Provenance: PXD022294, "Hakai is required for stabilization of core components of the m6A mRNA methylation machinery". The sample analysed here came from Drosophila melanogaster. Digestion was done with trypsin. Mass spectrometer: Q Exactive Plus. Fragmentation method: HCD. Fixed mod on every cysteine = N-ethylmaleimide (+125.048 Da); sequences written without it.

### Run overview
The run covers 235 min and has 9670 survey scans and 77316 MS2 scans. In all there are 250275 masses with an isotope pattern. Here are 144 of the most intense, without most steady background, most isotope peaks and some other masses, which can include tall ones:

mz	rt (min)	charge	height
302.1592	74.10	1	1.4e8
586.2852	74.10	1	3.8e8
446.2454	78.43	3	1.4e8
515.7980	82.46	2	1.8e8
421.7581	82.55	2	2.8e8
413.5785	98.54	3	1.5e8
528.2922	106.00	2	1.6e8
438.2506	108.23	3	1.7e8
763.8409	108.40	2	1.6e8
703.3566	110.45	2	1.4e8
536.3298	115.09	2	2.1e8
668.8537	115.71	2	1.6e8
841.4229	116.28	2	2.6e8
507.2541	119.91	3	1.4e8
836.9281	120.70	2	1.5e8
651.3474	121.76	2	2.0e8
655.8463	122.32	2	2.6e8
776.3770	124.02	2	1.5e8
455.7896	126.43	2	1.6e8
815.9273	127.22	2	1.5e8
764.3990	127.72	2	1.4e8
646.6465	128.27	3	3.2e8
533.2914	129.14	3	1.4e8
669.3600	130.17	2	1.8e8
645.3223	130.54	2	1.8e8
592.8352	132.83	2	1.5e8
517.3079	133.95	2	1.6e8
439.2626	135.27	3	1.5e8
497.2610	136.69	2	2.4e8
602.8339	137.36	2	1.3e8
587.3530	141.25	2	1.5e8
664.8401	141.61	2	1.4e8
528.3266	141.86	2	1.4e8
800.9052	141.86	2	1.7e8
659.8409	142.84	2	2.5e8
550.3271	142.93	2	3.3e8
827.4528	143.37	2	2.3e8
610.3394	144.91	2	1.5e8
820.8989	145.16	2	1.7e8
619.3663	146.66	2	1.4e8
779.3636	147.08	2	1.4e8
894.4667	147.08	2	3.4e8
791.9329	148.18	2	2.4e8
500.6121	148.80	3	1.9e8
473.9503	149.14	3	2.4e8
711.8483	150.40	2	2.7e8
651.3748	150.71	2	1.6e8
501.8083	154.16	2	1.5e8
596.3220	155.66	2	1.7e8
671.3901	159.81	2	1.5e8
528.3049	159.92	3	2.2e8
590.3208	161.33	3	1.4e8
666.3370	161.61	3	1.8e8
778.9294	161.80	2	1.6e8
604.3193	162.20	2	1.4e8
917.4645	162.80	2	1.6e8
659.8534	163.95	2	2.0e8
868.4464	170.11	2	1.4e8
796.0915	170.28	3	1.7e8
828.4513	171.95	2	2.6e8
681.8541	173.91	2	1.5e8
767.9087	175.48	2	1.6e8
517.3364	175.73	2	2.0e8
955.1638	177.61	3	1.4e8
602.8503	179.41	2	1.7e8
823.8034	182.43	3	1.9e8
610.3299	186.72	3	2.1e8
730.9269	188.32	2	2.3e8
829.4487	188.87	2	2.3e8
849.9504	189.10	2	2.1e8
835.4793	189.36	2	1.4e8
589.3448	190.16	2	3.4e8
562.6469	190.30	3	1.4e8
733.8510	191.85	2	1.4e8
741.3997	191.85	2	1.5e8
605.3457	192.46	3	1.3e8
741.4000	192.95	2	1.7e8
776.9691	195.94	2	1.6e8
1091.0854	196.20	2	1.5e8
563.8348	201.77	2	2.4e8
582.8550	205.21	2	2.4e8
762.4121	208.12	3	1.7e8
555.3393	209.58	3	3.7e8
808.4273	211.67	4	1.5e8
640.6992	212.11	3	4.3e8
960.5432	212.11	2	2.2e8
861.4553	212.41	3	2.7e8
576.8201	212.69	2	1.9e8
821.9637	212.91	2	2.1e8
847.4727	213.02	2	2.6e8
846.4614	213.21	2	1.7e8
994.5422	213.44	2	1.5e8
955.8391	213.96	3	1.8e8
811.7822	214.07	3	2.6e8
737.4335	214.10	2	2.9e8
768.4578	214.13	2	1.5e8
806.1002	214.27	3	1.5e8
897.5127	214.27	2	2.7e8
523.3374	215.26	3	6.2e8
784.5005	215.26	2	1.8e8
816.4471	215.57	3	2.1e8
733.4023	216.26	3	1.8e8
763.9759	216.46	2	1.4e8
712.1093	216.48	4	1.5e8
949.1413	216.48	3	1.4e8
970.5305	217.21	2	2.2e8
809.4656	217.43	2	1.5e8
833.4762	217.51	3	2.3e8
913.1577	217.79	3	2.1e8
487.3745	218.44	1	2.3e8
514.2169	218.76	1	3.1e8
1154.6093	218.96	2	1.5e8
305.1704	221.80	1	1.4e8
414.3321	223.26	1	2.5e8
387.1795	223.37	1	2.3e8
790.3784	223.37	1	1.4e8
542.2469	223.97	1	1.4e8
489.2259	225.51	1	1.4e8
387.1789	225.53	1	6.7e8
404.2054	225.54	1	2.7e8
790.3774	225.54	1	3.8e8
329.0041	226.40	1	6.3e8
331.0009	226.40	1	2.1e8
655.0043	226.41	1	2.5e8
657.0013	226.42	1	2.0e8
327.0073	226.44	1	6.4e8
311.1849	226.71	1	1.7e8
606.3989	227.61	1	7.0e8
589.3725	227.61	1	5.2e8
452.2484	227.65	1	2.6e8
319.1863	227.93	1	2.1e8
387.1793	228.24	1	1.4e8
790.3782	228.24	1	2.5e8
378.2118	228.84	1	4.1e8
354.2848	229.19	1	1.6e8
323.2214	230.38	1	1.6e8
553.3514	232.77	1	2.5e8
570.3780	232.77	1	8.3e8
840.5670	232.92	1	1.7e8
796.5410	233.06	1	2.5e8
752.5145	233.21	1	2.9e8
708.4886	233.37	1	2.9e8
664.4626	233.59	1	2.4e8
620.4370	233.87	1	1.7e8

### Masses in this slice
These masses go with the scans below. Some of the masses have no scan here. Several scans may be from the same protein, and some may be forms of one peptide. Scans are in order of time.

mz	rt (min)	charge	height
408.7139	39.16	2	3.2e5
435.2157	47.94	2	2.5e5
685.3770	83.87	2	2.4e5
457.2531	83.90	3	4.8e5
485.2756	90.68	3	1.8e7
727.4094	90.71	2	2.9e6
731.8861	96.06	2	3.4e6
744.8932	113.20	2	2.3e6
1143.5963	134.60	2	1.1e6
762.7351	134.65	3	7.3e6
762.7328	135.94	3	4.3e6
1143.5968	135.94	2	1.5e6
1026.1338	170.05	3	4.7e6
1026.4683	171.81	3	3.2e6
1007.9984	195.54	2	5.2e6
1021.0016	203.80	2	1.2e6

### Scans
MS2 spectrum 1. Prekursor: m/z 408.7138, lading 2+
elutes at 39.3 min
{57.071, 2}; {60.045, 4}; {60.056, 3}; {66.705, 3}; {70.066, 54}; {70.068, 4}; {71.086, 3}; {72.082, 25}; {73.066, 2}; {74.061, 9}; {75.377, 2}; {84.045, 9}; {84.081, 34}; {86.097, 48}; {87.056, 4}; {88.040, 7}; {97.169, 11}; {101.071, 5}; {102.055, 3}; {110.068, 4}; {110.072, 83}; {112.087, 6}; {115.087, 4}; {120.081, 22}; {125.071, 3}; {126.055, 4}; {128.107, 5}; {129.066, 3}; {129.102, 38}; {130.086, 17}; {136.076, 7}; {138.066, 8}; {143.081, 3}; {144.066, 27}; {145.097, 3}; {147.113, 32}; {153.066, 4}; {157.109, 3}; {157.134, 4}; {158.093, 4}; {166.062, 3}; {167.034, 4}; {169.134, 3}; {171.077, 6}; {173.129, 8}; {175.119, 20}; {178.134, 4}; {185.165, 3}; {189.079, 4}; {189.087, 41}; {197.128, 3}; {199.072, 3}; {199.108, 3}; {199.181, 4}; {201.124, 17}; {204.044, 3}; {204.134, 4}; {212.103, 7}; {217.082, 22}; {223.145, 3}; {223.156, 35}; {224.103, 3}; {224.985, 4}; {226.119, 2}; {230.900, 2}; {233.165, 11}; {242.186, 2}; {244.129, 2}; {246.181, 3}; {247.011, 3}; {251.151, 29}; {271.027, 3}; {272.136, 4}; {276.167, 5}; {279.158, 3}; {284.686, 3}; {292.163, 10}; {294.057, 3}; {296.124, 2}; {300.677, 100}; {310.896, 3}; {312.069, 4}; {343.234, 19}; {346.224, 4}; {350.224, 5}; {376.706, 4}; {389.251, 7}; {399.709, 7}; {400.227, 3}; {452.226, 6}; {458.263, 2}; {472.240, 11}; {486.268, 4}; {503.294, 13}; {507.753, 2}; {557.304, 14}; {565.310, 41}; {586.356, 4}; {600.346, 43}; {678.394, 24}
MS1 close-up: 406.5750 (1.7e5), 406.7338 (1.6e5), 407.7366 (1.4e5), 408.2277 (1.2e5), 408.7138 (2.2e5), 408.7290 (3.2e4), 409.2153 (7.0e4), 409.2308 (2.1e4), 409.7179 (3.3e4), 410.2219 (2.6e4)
Peak labels: 70.066 [immonium P], 74.061 [immonium T], 86.097 [immonium L/I], 87.056 [immonium N], 88.040 [a1], 112.087 [immonium R-NH3], 157.109 [y1-H2O], 158.093 [y1-NH3], 175.119 [y1], 189.087 [a2], 199.072 [b2-H2O], 217.082 [b2], 276.167 [y2], 292.163 [y5-NH3^2], 296.124 [b3-H2O], 300.677 [y5^2], 389.251 [y3], 399.709 [parent-H2O^2], 486.268 [y4-NH3], 503.294 [y4], 600.346 [y5]
Sequences that fit:
1) DTPNLTR 95%
Protein: Phosphoribosylformylglycinamidine synthase (Pfas, P35421)
Probable second peptide in the scan: DLKDPVK [z=2] - 147.113 [y1], 246.181 [y2], 343.234 [y3], 458.263 [y4], 472.240 [b4], 586.356 [y5]

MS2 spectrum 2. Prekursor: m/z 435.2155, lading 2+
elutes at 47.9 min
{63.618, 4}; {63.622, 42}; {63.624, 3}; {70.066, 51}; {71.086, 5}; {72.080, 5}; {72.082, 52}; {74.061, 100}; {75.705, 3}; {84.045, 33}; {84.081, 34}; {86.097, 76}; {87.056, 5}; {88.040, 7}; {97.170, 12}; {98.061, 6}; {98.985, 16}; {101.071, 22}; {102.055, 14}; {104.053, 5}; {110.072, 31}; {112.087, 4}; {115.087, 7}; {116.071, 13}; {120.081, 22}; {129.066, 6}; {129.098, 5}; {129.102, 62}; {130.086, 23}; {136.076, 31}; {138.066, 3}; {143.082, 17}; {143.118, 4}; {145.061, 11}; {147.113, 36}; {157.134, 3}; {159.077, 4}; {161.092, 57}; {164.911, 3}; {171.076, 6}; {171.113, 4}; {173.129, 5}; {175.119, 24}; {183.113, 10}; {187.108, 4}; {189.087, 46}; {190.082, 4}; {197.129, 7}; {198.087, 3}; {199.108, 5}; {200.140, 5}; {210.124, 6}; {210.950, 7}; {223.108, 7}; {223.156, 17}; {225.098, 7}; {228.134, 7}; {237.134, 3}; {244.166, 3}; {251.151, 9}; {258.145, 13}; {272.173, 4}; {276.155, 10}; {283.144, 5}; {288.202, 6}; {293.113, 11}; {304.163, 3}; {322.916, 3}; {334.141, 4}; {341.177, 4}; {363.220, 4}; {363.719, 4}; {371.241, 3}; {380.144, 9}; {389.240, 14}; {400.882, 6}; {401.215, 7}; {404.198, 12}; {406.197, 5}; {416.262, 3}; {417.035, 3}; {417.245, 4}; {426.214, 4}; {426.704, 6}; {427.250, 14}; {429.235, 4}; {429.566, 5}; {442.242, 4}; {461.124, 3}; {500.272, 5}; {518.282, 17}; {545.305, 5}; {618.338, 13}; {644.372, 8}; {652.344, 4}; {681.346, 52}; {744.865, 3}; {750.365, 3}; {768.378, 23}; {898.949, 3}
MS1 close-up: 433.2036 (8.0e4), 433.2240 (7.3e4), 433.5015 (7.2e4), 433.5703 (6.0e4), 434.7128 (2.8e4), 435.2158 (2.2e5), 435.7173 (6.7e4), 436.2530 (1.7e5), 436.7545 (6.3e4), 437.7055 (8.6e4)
Peak labels: 74.061 [a1], 84.045 [immonium E-H2O], 84.081 [immonium K-NH3], 86.097 [immonium L/I], 102.055 [immonium E], 129.102 [y1-H2O], 130.086 [y1-NH3], 136.076 [immonium Y], 147.113 [y1], 161.092 [a2], 171.076 [b2-H2O], 189.087 [b2], 258.145 [y2-H2O], 276.155 [y2], 334.141 [b3-H2O], 341.177 [y5^2], 380.144 [int. SYE], 389.240 [y3], 406.197 [int. YEL], 426.214 [parent-H2O^2], 426.704 [parent-NH3^2], 500.272 [y4-H2O], 518.282 [y4], 681.346 [y5], 750.365 [y6-H2O], 768.378 [y6]
Sequences that fit:
1) TSYELEK 99%
Protein: Phosphoribosylformylglycinamidine synthase (Pfas, P35421)

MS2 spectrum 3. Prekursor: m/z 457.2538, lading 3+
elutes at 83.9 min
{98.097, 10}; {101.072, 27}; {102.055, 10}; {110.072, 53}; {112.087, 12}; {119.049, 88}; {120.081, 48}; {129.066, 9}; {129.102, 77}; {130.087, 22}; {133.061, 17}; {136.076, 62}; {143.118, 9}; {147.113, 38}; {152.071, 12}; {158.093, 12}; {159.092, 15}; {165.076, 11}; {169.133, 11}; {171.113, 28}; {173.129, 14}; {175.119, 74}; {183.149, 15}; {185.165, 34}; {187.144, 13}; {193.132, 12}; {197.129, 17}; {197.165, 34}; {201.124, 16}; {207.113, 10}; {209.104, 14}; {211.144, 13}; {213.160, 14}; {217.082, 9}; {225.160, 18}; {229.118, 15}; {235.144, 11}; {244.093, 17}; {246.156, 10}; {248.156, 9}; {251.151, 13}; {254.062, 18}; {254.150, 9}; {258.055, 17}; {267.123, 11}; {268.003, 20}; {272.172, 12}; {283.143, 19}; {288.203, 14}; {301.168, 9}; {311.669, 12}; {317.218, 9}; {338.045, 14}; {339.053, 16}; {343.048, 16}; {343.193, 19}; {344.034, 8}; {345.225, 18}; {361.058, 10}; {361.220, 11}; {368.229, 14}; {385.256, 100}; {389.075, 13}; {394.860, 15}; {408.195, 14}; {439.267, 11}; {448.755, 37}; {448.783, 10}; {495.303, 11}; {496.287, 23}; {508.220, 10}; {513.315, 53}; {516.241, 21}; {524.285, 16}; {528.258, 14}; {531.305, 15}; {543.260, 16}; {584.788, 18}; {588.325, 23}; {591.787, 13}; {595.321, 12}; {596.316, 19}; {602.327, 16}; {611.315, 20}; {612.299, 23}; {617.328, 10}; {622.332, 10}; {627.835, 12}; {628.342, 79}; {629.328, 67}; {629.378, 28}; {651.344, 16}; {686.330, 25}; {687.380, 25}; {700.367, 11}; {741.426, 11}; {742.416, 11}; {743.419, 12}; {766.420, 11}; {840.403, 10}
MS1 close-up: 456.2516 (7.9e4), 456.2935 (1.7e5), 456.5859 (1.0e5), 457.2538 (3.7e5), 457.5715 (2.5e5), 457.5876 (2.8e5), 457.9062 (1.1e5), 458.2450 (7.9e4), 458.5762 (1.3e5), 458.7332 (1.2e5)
Peak labels: 101.072 [immonium Q], 102.055 [immonium E], 112.087 [immonium R-NH3], 158.093 [y1-NH3], 175.119 [y1], 193.132 [y3^2], 272.172 [a3], 283.143 [b3-NH3], 288.203 [y2], 368.229 [y3-NH3], 385.256 [y3], 495.303 [y4-H2O], 496.287 [y4-NH3], 513.315 [y4], 516.241 [b5], 611.315 [b6-H2O], 612.299 [b6-NH3], 628.342 [y5], 629.328 [b6], 741.426 [y6], 742.416 [b7], 840.403 [b8-NH3]
Sequences that fit:
1) NGKSELLDQPLR 99%
Protein: Phosphoribosylformylglycinamidine synthase (Pfas, P35421)

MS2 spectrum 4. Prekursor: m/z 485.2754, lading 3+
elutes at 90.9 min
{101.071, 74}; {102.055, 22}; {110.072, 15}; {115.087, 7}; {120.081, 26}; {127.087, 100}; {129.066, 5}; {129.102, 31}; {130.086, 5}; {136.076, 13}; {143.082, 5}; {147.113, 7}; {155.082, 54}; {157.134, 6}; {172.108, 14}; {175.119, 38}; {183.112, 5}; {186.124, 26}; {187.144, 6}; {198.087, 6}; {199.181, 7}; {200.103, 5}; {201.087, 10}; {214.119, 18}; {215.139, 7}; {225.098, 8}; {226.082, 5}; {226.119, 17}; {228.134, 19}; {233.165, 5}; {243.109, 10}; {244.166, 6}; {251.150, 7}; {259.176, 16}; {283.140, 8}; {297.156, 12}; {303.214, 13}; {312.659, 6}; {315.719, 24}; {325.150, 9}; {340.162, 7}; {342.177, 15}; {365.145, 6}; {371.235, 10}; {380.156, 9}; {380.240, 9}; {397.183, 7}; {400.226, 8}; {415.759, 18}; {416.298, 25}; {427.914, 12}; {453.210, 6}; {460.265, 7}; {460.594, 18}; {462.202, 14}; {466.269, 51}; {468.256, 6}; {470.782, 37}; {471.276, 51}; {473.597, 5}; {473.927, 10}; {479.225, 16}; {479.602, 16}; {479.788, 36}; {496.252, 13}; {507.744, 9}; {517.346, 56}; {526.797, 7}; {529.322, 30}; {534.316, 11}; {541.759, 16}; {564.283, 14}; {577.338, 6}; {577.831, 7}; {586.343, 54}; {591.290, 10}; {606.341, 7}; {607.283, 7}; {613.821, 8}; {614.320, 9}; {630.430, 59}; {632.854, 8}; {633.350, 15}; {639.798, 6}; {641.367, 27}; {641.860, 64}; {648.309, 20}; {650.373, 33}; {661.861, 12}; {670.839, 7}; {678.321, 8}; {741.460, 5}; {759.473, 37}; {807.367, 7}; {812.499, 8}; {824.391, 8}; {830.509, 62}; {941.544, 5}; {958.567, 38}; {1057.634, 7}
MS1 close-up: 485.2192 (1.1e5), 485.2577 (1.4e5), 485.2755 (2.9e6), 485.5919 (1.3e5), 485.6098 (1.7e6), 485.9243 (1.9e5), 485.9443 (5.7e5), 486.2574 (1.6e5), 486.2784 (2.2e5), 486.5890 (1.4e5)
Peak labels: 101.071 [immonium Q], 102.055 [immonium E], 127.087 [a2], 155.082 [b2], 172.108 [int. QA-CO], 175.119 [y1], 186.124 [int. NV-CO], 187.144 [int. LT-CO], 200.103 [int. QA], 201.087 [int. AE], 214.119 [int. NV], 215.139 [int. LT], 226.119 [int. PQ], 228.134 [int. VQ], 243.109 [int. QN], 259.176 [y4^2], 283.140 [b3], 303.214 [y2], 315.719 [y5^2], 340.162 [int. PQN], 342.177 [int. QNV], 371.235 [y6-H2O^2], 380.156 [b4-NH3], 380.240 [y6^2], 397.183 [b4], 415.759 [y7^2], 416.298 [y3], 466.269 [y12^3], 468.256 [a5], 470.782 [y8-H2O^2], 471.276 [y8-NH3^2], 479.225 [b5-NH3], 479.602 [parent-NH3^3], 479.788 [y8^2], 496.252 [b5], 517.346 [y4], 529.322 [y9^2], 577.338 [y10-H2O^2], 577.831 [y10-NH3^2], 586.343 [y10^2], 607.283 [b6-NH3], 630.430 [y5], 641.367 [y11-H2O^2], 641.860 [y11-NH3^2], 650.373 [y11^2], 678.321 [b7-NH3], 741.460 [y6-H2O], 759.473 [y6], 807.367 [b8-NH3], 812.499 [y7-H2O], 824.391 [b8], 830.509 [y7], 941.544 [y8-NH3], 958.567 [y8], 1057.634 [y9]
Sequences that fit:
1) GPQNVQAELTLKR 99%
Protein: Phosphoribosylformylglycinamidine synthase (Pfas, P35421)

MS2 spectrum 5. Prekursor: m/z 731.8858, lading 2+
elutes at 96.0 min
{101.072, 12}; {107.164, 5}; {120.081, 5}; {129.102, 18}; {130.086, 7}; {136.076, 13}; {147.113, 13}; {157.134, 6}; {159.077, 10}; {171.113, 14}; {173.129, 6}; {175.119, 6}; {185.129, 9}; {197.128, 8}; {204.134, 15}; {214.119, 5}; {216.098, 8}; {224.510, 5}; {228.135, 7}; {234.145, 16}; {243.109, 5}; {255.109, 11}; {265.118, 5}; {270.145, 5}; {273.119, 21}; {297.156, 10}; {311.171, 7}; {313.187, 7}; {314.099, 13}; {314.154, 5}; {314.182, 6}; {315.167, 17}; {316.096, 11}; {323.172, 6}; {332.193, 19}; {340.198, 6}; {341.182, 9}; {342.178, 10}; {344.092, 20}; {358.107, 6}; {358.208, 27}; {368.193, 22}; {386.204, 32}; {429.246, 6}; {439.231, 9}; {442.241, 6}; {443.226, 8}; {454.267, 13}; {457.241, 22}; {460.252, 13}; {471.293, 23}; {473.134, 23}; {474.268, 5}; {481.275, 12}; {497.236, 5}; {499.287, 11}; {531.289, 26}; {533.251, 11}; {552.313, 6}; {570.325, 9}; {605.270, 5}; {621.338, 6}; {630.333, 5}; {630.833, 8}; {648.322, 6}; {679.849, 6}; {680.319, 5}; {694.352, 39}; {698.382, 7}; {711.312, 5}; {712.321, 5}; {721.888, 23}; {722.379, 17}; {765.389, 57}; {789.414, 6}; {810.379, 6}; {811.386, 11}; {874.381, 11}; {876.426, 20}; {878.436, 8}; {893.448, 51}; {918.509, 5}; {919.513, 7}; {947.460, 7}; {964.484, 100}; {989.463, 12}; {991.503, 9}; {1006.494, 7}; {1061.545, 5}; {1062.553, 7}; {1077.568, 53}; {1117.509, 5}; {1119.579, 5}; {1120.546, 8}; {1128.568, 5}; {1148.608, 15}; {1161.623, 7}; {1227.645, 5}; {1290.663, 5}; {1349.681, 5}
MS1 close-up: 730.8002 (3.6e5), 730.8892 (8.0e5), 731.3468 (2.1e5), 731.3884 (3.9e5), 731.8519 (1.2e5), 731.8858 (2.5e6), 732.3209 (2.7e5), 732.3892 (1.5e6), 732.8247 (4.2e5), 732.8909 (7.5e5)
Peak labels: 101.072 [immonium Q], 129.102 [y1-H2O], 130.086 [y1-NH3], 136.076 [immonium Y], 147.113 [y1], 157.134 [int. AL-CO], 159.077 [int. SA], 171.113 [b2], 185.129 [int. AL], 204.134 [y2], 216.098 [int. GSA], 228.135 [b3], 273.119 [int. GGSA], 297.156 [b4-H2O], 313.187 [int. LAQ], 314.182 [y3-H2O], 315.167 [b4], 332.193 [y3], 358.208 [a5], 368.193 [b5-H2O], 386.204 [b5], 442.241 [y4-H2O], 443.226 [y4-NH3], 460.252 [y4], 471.293 [a6], 481.275 [b6-H2O], 499.287 [b6], 531.289 [y5], 552.313 [b7-H2O], 570.325 [b7], 694.352 [y6], 698.382 [b8], 765.389 [y7], 876.426 [y8-NH3], 893.448 [y8], 947.460 [y9-NH3], 964.484 [y9], 1077.568 [y10], 1148.608 [y11], 1349.681 [y14]
Sequences that fit:
1) LGGSALAQAYAQQGK 99%
Protein: Phosphoribosylformylglycinamidine synthase (Pfas, P35421)

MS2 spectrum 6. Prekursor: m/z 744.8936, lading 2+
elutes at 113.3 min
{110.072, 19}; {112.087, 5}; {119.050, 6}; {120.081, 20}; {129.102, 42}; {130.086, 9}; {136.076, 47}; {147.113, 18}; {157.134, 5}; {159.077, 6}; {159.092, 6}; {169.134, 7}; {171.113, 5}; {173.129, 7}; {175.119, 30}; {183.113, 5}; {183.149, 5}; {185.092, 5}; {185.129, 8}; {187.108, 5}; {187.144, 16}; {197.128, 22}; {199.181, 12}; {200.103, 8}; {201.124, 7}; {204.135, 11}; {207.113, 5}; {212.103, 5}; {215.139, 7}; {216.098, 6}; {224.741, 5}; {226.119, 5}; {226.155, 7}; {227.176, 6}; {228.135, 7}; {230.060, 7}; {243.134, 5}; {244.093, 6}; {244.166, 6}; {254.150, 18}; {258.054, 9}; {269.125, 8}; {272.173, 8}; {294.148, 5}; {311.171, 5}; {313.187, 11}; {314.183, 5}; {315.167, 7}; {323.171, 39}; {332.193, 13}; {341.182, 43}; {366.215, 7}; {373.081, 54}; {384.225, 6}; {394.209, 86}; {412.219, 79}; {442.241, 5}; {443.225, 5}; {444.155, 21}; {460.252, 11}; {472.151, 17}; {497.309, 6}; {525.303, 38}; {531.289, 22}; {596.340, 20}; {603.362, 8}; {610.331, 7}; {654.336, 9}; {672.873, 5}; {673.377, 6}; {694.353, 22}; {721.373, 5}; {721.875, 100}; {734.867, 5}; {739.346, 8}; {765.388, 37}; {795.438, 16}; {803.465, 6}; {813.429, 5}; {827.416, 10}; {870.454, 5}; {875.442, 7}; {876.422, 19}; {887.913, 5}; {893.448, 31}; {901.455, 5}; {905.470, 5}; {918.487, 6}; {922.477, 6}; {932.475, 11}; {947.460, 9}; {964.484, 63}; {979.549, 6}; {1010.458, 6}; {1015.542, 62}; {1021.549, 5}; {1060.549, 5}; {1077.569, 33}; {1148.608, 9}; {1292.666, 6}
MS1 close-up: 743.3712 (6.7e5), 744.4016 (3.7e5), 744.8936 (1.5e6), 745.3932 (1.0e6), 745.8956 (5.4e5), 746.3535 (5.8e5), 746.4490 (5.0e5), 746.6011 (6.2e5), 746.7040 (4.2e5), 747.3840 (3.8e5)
Relative to scan 5, this peptide measures about 26.02 Da heavier. The peaks in common include that scan's y4, y5, y6, y7, y8, y9, y10 and y11. Shifted by that mass: that scan's b2 to 197.128, b3 to 254.150, b4 to 341.182, b5 to 412.219, b6 to 525.303.
Peak labels: 129.102 [y1-H2O], 130.086 [y1-NH3], 136.076 [immonium Y], 147.113 [y1], 157.134 [int. AL-CO], 159.077 [int. SA], 169.134 [a2], 185.129 [int. AL], 187.108 [y2-NH3], 197.128 [b2], 200.103 [int. AQ], 204.135 [y2], 216.098 [int. GSA], 226.155 [a3], 254.150 [b3], 313.187 [a4], 314.183 [y3-H2O], 315.167 [y3-NH3], 323.171 [b4-H2O], 332.193 [y3], 341.182 [b4], 384.225 [a5], 394.209 [b5-H2O], 412.219 [b5], 442.241 [y4-H2O], 443.225 [y4-NH3], 460.252 [y4], 497.309 [a6], 525.303 [b6], 531.289 [y5], 596.340 [b7], 694.353 [y6], 765.388 [y7], 795.438 [b9], 876.422 [y8-NH3], 893.448 [y8], 947.460 [y9-NH3], 964.484 [y9], 1060.549 [y10-NH3], 1077.569 [y10], 1148.608 [y11], 1292.666 [y13]
Sequences that fit:
1) [+26.0157]-LGGSALAQAYAQQGK 90%
Protein: Phosphoribosylformylglycinamidine synthase (Pfas, P35421)

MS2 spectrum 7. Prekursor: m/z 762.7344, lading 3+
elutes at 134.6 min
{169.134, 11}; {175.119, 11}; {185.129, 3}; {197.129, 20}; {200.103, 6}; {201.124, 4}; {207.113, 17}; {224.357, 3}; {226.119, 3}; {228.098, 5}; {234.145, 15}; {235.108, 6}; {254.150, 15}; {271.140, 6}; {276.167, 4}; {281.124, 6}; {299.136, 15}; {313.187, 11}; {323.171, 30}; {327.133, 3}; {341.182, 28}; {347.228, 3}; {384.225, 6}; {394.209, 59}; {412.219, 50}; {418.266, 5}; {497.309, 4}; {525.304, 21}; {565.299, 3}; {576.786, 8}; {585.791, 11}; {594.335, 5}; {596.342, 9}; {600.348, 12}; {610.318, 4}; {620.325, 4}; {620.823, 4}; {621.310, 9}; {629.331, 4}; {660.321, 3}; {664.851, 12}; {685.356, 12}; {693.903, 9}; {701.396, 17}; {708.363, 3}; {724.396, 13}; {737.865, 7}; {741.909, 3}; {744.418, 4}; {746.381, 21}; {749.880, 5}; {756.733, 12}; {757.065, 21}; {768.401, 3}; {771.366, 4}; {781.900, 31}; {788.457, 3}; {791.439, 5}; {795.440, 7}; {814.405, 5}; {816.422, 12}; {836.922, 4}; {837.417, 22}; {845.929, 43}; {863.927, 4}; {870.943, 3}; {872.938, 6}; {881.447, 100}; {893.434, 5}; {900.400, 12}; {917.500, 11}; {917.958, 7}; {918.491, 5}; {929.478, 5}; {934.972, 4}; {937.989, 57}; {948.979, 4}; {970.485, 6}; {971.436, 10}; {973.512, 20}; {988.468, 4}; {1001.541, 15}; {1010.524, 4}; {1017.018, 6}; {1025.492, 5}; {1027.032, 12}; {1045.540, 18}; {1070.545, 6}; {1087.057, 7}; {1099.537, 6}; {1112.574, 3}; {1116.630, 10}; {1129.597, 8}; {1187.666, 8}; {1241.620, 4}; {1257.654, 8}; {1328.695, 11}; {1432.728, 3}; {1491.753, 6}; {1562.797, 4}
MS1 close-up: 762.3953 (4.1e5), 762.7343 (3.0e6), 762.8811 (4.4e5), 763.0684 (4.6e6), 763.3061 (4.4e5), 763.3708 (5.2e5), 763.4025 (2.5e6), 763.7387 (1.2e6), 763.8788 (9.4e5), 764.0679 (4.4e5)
Compared with scan 6, the neutral mass is about 797.41 Da heavier. Recurring here: that scan's b2, b3, b4, b5, b6, b7 and b9. Moved by the same mass: scan 6's y2 to 1001.541 (y9 here), y3 to 1129.597 (y10 here), y4 to 1257.654 (y11 here), y5 to 1328.695 (y12 here), y6 to 1491.753 (y13 here).
Peak labels: 169.134 [a2], 175.119 [y1], 185.129 [int. AL], 197.129 [b2], 200.103 [int. AQ], 207.113 [int. AY-CO], 235.108 [int. AY], 254.150 [b3], 271.140 [int. AQA], 276.167 [y2], 313.187 [a4], 323.171 [b4-H2O], 341.182 [b4], 384.225 [a5], 394.209 [b5-H2O], 412.219 [b5], 497.309 [a6], 525.304 [b6], 565.299 [y10^2], 596.342 [b7], 600.348 [y5], 620.325 [y11-H2O^2], 620.823 [y11-NH3^2], 629.331 [y11^2], 664.851 [y12^2], 701.396 [y6], 724.396 [b8], 737.865 [y13-NH3^2], 746.381 [y13^2], 756.733 [parent-H2O^3], 757.065 [parent-NH3^3], 781.900 [y14^2], 795.440 [b9], 816.422 [y7], 836.922 [y15-H2O^2], 837.417 [y15-NH3^2], 845.929 [y15^2], 872.938 [y16-NH3^2], 881.447 [y16^2], 929.478 [y17-NH3^2], 937.989 [y17^2], 973.512 [y18^2], 1001.541 [y9], 1017.018 [y19^2], 1045.540 [y20^2], 1112.574 [y10-NH3], 1129.597 [y10], 1257.654 [y11], 1328.695 [y12], 1491.753 [y13], 1562.797 [y14]
Sequences that fit:
1) [+26.0157]-LGGSALAQAYAQQGKDTPNLTR 90%
Protein: Phosphoribosylformylglycinamidine synthase (Pfas, P35421)

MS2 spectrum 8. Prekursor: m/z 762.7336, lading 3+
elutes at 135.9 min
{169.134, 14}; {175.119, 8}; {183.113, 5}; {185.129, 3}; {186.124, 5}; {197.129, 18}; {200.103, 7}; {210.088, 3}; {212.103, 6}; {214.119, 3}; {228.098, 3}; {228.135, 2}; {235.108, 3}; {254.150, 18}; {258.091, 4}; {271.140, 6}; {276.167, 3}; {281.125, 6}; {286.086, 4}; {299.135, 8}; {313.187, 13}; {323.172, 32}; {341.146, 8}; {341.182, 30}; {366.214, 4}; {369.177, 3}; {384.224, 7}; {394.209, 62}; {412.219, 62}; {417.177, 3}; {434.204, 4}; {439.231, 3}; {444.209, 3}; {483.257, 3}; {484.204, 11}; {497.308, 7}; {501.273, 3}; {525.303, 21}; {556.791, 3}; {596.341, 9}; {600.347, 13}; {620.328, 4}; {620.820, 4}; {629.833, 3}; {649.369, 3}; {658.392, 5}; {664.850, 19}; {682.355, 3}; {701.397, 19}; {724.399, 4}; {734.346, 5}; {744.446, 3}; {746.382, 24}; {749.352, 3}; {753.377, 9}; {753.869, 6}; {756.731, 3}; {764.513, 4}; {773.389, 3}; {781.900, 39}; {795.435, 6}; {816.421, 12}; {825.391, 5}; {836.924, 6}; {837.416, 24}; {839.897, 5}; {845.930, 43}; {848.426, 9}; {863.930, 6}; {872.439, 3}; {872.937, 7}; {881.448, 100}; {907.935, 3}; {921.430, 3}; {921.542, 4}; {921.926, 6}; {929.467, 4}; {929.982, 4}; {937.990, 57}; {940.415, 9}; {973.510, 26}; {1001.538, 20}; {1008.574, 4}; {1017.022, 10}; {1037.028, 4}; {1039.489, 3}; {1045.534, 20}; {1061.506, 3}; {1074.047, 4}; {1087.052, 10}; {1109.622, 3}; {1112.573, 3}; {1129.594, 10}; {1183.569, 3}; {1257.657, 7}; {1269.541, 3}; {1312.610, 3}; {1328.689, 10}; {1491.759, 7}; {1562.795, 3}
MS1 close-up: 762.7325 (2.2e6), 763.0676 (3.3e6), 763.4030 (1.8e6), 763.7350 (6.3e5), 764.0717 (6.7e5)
Same precursor as scan 7. The peaks in common include scan 7's y14, y14^2, y15^2, y16^2, y17^2, y18^2, y19^2 and y20^2.
Peak labels: 169.134 [a2], 175.119 [y1], 185.129 [int. AL], 186.124 [y3-H2O^2], 197.129 [b2], 200.103 [int. AQ], 212.103 [int. PN], 228.135 [int. NL], 235.108 [int. AY], 254.150 [b3], 271.140 [int. AQA], 276.167 [y2], 313.187 [a4], 323.172 [b4-H2O], 341.182 [b4], 384.224 [a5], 394.209 [b5-H2O], 412.219 [b5], 434.204 [int. AQAY], 497.308 [a6], 501.273 [y9^2], 525.303 [b6], 556.791 [y10-NH3^2], 596.341 [b7], 600.347 [y5], 620.328 [y11-H2O^2], 620.820 [y11-NH3^2], 664.850 [y12^2], 701.397 [y6], 724.399 [b8], 746.382 [y13^2], 756.731 [parent-H2O^3], 773.389 [y14-NH3^2], 781.900 [y14^2], 795.435 [b9], 816.421 [y7], 836.924 [y15-H2O^2], 837.416 [y15-NH3^2], 845.930 [y15^2], 872.439 [y16-H2O^2], 872.937 [y16-NH3^2], 881.448 [y16^2], 937.990 [y17^2], 973.510 [y18^2], 1001.538 [y9], 1017.022 [y19^2], 1037.028 [y20-NH3^2], 1045.534 [y20^2], 1074.047 [y21^2], 1112.573 [y10-NH3], 1129.594 [y10], 1257.657 [y11], 1328.689 [y12], 1491.759 [y13], 1562.795 [y14]
Sequences that fit:
1) [+26.0157]-LGGSALAQAYAQQGKDTPNLTR 90%
Protein: Phosphoribosylformylglycinamidine synthase (Pfas, P35421)

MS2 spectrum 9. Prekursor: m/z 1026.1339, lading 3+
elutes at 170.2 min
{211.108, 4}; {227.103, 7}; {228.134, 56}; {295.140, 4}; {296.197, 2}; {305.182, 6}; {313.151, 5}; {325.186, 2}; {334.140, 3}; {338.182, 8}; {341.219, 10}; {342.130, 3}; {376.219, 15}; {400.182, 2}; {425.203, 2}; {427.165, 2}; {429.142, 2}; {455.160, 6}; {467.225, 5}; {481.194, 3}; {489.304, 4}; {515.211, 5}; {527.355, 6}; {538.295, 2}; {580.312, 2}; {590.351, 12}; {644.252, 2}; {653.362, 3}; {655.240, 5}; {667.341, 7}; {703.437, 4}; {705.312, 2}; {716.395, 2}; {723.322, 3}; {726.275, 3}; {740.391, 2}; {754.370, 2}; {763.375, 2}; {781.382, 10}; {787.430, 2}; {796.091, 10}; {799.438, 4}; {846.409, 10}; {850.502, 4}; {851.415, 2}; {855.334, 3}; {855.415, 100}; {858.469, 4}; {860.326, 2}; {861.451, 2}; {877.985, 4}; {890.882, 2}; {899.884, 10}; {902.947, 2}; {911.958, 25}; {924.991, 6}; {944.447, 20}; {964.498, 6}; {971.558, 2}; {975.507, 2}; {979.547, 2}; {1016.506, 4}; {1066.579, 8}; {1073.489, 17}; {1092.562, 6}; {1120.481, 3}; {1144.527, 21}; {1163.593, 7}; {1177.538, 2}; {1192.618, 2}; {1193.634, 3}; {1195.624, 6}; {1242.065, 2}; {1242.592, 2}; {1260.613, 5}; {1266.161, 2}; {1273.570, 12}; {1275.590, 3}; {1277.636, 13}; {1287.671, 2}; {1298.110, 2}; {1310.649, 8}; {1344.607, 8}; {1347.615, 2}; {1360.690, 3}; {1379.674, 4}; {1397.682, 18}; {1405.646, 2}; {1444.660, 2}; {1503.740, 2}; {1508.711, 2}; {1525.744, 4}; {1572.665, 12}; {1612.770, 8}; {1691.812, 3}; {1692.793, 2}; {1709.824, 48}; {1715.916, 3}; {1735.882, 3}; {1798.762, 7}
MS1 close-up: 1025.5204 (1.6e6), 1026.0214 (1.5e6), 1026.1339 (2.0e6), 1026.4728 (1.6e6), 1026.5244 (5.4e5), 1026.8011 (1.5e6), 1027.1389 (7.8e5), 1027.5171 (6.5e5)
Peak labels: 334.140 [b3-H2O], 338.182 [y2], 429.142 [int. ECA], 455.160 [int. PEC], 467.225 [y3], 481.194 [b4], 580.312 [y4], 655.240 [int. PECAE], 667.341 [y5], 705.312 [b6-H2O], 723.322 [b6], 726.275 [int. PECAEA], 763.375 [y6-H2O], 781.382 [y6], 851.415 [b7], 890.882 [y14-H2O^2], 899.884 [y14^2], 944.447 [y7], 964.498 [b8], 1073.489 [y8], 1092.562 [b9], 1144.527 [y9], 1163.593 [b10], 1260.613 [b11-NH3], 1273.570 [y10], 1277.636 [b11], 1298.110 [y21^2], 1344.607 [y11], 1503.740 [b13], 1572.665 [y12], 1798.762 [y14]
Sequences that fit:
1) TSYELEKLQANPECAEAEYNSLEYR with an M+1 precursor 99%
Protein: Phosphoribosylformylglycinamidine synthase (Pfas, P35421)

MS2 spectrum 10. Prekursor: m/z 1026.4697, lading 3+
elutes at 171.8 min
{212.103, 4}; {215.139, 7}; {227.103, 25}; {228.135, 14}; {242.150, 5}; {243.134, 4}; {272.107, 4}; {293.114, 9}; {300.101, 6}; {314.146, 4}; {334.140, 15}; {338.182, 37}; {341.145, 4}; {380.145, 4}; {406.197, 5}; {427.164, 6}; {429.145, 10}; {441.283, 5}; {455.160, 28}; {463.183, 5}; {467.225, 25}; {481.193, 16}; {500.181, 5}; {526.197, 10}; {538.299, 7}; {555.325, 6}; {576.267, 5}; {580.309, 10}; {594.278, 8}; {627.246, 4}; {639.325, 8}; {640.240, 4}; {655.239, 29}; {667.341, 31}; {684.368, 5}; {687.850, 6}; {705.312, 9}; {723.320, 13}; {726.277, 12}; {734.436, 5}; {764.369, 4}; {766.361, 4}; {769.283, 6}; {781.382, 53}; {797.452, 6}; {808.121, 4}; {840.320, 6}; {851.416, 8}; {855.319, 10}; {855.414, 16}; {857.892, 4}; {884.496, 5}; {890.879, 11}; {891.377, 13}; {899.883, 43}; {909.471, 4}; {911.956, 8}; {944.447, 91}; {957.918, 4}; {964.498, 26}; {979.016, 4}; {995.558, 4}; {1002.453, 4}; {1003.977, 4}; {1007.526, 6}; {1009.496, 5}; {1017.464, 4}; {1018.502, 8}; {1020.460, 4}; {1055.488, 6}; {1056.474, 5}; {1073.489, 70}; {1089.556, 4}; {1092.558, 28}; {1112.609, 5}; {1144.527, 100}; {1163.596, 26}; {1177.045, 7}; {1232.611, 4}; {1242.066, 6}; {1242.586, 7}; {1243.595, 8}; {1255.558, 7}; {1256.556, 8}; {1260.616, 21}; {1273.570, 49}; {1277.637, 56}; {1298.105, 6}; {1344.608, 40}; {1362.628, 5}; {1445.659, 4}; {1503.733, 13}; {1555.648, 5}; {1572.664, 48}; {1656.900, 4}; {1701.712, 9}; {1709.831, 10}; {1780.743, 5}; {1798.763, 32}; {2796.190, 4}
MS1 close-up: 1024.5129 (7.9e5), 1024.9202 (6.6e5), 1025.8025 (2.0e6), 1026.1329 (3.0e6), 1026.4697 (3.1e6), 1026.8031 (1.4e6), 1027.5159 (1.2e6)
Peak labels: 212.103 [int. NP], 215.139 [int. EL-CO], 227.103 [int. PE], 242.150 [int. LQ], 243.134 [int. EL], 272.107 [int. CA-CO], 293.114 [int. YE], 300.101 [int. CA], 314.146 [int. QAN], 334.140 [b3-H2O], 338.182 [y2], 341.145 [int. NPE], 380.145 [int. SYE], 406.197 [int. YEL], 429.145 [int. ECA], 441.283 [int. KLQA], 455.160 [int. PEC], 463.183 [b4-H2O], 467.225 [y3], 481.193 [b4], 500.181 [int. CAEA], 526.197 [int. PECA], 576.267 [b5-H2O], 580.309 [y4], 594.278 [b5], 639.325 [b11^2], 655.239 [int. PECAE], 667.341 [y5], 687.850 [b12^2], 705.312 [b6-H2O], 723.320 [b6], 726.277 [int. PECAEA], 781.382 [y6], 851.416 [b7], 857.892 [b14-NH3^2], 890.879 [y14-H2O^2], 891.377 [y14-NH3^2], 899.883 [y14^2], 944.447 [y7], 957.918 [b16-NH3^2], 964.498 [b8], 1055.488 [y8-H2O], 1073.489 [y8], 1092.558 [b9], 1144.527 [y9], 1163.596 [b10], 1177.045 [y19^2], 1255.558 [y10-H2O], 1256.556 [y10-H2O+i], 1260.616 [b11-NH3], 1273.570 [y10], 1277.637 [b11], 1298.105 [y21^2], 1344.608 [y11], 1362.628 [y22^2], 1503.733 [b13], 1555.648 [y12-NH3], 1572.664 [y12], 1701.712 [y13], 1780.743 [y14-H2O], 1798.763 [y14]
Sequences that fit:
1) TSYELEKLQANPECAEAEYNSLEYR with an M+2 precursor 99%
Protein: Phosphoribosylformylglycinamidine synthase (Pfas, P35421)

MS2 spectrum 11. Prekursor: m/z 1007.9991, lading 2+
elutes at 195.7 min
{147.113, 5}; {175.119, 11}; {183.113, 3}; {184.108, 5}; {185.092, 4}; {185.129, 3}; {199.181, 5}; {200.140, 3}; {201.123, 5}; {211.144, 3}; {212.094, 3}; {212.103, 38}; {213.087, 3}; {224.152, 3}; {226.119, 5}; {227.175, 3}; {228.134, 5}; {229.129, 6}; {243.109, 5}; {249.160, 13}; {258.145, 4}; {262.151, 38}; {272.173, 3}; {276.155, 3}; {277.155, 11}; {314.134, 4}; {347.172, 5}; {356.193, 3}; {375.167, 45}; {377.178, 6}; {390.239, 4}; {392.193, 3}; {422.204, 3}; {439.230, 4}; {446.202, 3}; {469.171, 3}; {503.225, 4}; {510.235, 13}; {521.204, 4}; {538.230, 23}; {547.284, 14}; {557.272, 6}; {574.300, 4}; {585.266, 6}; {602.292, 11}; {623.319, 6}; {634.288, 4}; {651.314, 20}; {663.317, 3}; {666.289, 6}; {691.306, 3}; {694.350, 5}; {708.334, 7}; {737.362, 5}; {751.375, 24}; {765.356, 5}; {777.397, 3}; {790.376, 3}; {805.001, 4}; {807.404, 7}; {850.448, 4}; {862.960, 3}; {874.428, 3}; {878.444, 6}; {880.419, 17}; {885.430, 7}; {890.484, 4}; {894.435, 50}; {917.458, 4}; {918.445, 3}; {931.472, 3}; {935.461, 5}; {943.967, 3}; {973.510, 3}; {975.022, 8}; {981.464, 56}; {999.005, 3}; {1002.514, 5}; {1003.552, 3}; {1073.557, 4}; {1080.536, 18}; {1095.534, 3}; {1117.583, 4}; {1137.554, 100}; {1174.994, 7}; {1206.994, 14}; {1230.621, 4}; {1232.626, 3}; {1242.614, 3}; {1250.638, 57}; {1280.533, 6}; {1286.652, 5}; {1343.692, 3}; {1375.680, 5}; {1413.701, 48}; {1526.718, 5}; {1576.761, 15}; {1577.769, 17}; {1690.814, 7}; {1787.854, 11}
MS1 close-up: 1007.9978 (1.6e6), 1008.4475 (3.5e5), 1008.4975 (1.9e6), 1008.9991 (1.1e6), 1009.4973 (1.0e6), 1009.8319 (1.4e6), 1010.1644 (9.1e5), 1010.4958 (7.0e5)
Peak labels: 175.119 [y1], 183.113 [int. VT-H2O], 184.108 [int. PN-CO], 200.140 [a3], 201.123 [int. VT], 212.103 [int. PN], 228.134 [b3], 249.160 [int. YL-CO], 258.145 [int. GVT], 262.151 [y2], 277.155 [int. YL], 375.167 [int. PNY], 377.178 [y3], 422.204 [b5-NH3], 439.230 [b5], 538.230 [int. PNYY], 547.284 [y5], 574.300 [a6], 585.266 [b6-NH3], 602.292 [b6], 651.314 [int. PNYYL], 694.350 [y6], 708.334 [int. PNYYLG], 737.362 [a7], 751.375 [y7], 765.356 [b7], 850.448 [a8], 878.444 [b8], 880.419 [y8], 885.430 [y16-H2O^2], 894.435 [y16^2], 917.458 [b9-H2O], 935.461 [b9], 943.967 [y17^2], 981.464 [y9], 1080.536 [y10], 1137.554 [y11], 1232.626 [y12-H2O], 1250.638 [y12], 1413.701 [y13], 1576.761 [y14], 1577.769 [y14+i], 1690.814 [y15], 1787.854 [y16]
Sequences that fit:
1) AGVPNYYLGVTEGFGLDSR 99%
Protein: Phosphoribosylformylglycinamidine synthase (Pfas, P35421)

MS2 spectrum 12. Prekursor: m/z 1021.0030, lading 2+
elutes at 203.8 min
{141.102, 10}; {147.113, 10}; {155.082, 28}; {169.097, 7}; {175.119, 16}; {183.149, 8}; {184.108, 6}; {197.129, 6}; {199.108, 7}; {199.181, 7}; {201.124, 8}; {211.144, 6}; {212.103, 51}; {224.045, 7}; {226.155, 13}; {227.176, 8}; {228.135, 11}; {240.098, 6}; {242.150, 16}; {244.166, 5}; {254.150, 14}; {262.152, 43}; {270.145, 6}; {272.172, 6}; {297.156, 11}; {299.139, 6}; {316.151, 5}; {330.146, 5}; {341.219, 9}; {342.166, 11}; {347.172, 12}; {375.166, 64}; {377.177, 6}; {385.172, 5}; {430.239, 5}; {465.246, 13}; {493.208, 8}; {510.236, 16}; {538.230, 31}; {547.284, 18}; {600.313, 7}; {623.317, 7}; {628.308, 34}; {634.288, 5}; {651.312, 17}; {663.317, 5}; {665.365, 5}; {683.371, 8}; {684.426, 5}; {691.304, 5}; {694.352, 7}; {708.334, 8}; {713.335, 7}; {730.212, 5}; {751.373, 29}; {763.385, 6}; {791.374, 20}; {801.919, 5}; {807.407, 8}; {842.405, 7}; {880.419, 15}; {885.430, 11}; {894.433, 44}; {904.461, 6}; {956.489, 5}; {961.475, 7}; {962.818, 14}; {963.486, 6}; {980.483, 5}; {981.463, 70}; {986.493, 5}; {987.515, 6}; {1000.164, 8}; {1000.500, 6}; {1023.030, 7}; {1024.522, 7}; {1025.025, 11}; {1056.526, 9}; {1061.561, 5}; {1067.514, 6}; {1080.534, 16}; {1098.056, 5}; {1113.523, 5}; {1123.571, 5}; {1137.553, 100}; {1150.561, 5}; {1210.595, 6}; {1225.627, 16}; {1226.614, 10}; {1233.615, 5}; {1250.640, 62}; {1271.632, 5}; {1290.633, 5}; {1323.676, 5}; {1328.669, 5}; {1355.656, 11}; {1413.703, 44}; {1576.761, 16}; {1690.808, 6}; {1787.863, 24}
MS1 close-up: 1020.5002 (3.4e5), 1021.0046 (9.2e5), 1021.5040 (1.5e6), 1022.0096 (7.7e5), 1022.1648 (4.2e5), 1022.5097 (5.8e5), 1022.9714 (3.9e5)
Compared with scan 11, this peptide measures about 26.01 Da heavier. Recurring here: scan 11's y10, y11, y12, y13, y14, y15, y16 and y16^2. Moved by the same mass: scan 11's b3 to 254.150, b5 to 465.246, b6 to 628.308, b7 to 791.374, b8 to 904.461.
Peak labels: 155.082 [b2], 175.119 [y1], 184.108 [int. PN-CO], 197.129 [int. VP], 201.124 [int. VT], 212.103 [int. PN], 226.155 [a3], 254.150 [b3], 262.152 [y2], 316.151 [int. LDS], 375.166 [int. PNY], 377.177 [y3], 465.246 [b5], 538.230 [int. PNYY], 547.284 [y5], 600.313 [a6], 628.308 [b6], 651.312 [int. PNYYL], 694.352 [y6], 708.334 [int. PNYYLG], 751.373 [y7], 791.374 [b7], 880.419 [y8], 885.430 [y16-H2O^2], 894.433 [y16^2], 904.461 [b8], 961.475 [b9], 981.463 [y9], 1080.534 [y10], 1137.553 [y11], 1233.615 [y12-NH3], 1250.640 [y12], 1290.633 [b12], 1413.703 [y13], 1576.761 [y14], 1690.808 [y15], 1787.863 [y16]
Sequences that fit:
1) [+26.0157]-AGVPNYYLGVTEGFGLDSR 85%
2) another sequence or form 15%
Protein: Phosphoribosylformylglycinamidine synthase (Pfas, P35421)

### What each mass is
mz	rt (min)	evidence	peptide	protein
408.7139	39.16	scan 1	DTPNLTR	Pfas
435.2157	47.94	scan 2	TSYELEK	Pfas
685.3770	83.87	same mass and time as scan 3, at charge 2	NGKSELLDQPLR	Pfas
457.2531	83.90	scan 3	NGKSELLDQPLR	Pfas
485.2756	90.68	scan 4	GPQNVQAELTLKR	Pfas
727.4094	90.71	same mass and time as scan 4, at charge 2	GPQNVQAELTLKR	Pfas
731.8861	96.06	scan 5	LGGSALAQAYAQQGK	Pfas
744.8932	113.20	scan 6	[+26.0157]-LGGSALAQAYAQQGK	Pfas
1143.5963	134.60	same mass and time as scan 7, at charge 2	[+26.0157]-LGGSALAQAYAQQGKDTPNLTR	Pfas
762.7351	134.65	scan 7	[+26.0157]-LGGSALAQAYAQQGKDTPNLTR	Pfas
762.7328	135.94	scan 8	[+26.0157]-LGGSALAQAYAQQGKDTPNLTR	Pfas
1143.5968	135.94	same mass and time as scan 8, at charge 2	[+26.0157]-LGGSALAQAYAQQGKDTPNLTR	Pfas
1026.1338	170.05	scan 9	TSYELEKLQANPECAEAEYNSLEYR with an M+1 precursor	Pfas
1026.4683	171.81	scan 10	TSYELEKLQANPECAEAEYNSLEYR with an M+2 precursor	Pfas
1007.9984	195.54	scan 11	AGVPNYYLGVTEGFGLDSR	Pfas
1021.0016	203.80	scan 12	[+26.0157]-AGVPNYYLGVTEGFGLDSR	Pfas

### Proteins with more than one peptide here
- Scans 1, 2, 3, 4, 5, 6, 7, 8, 9, 10, 11 and 12: 8 peptides of Phosphoribosylformylglycinamidine synthase (Pfas, P35421). These scans cover residues 872-893, 994-1012, 1017-1028, 1037-1061 and 1068-1080 of its 1354 residues.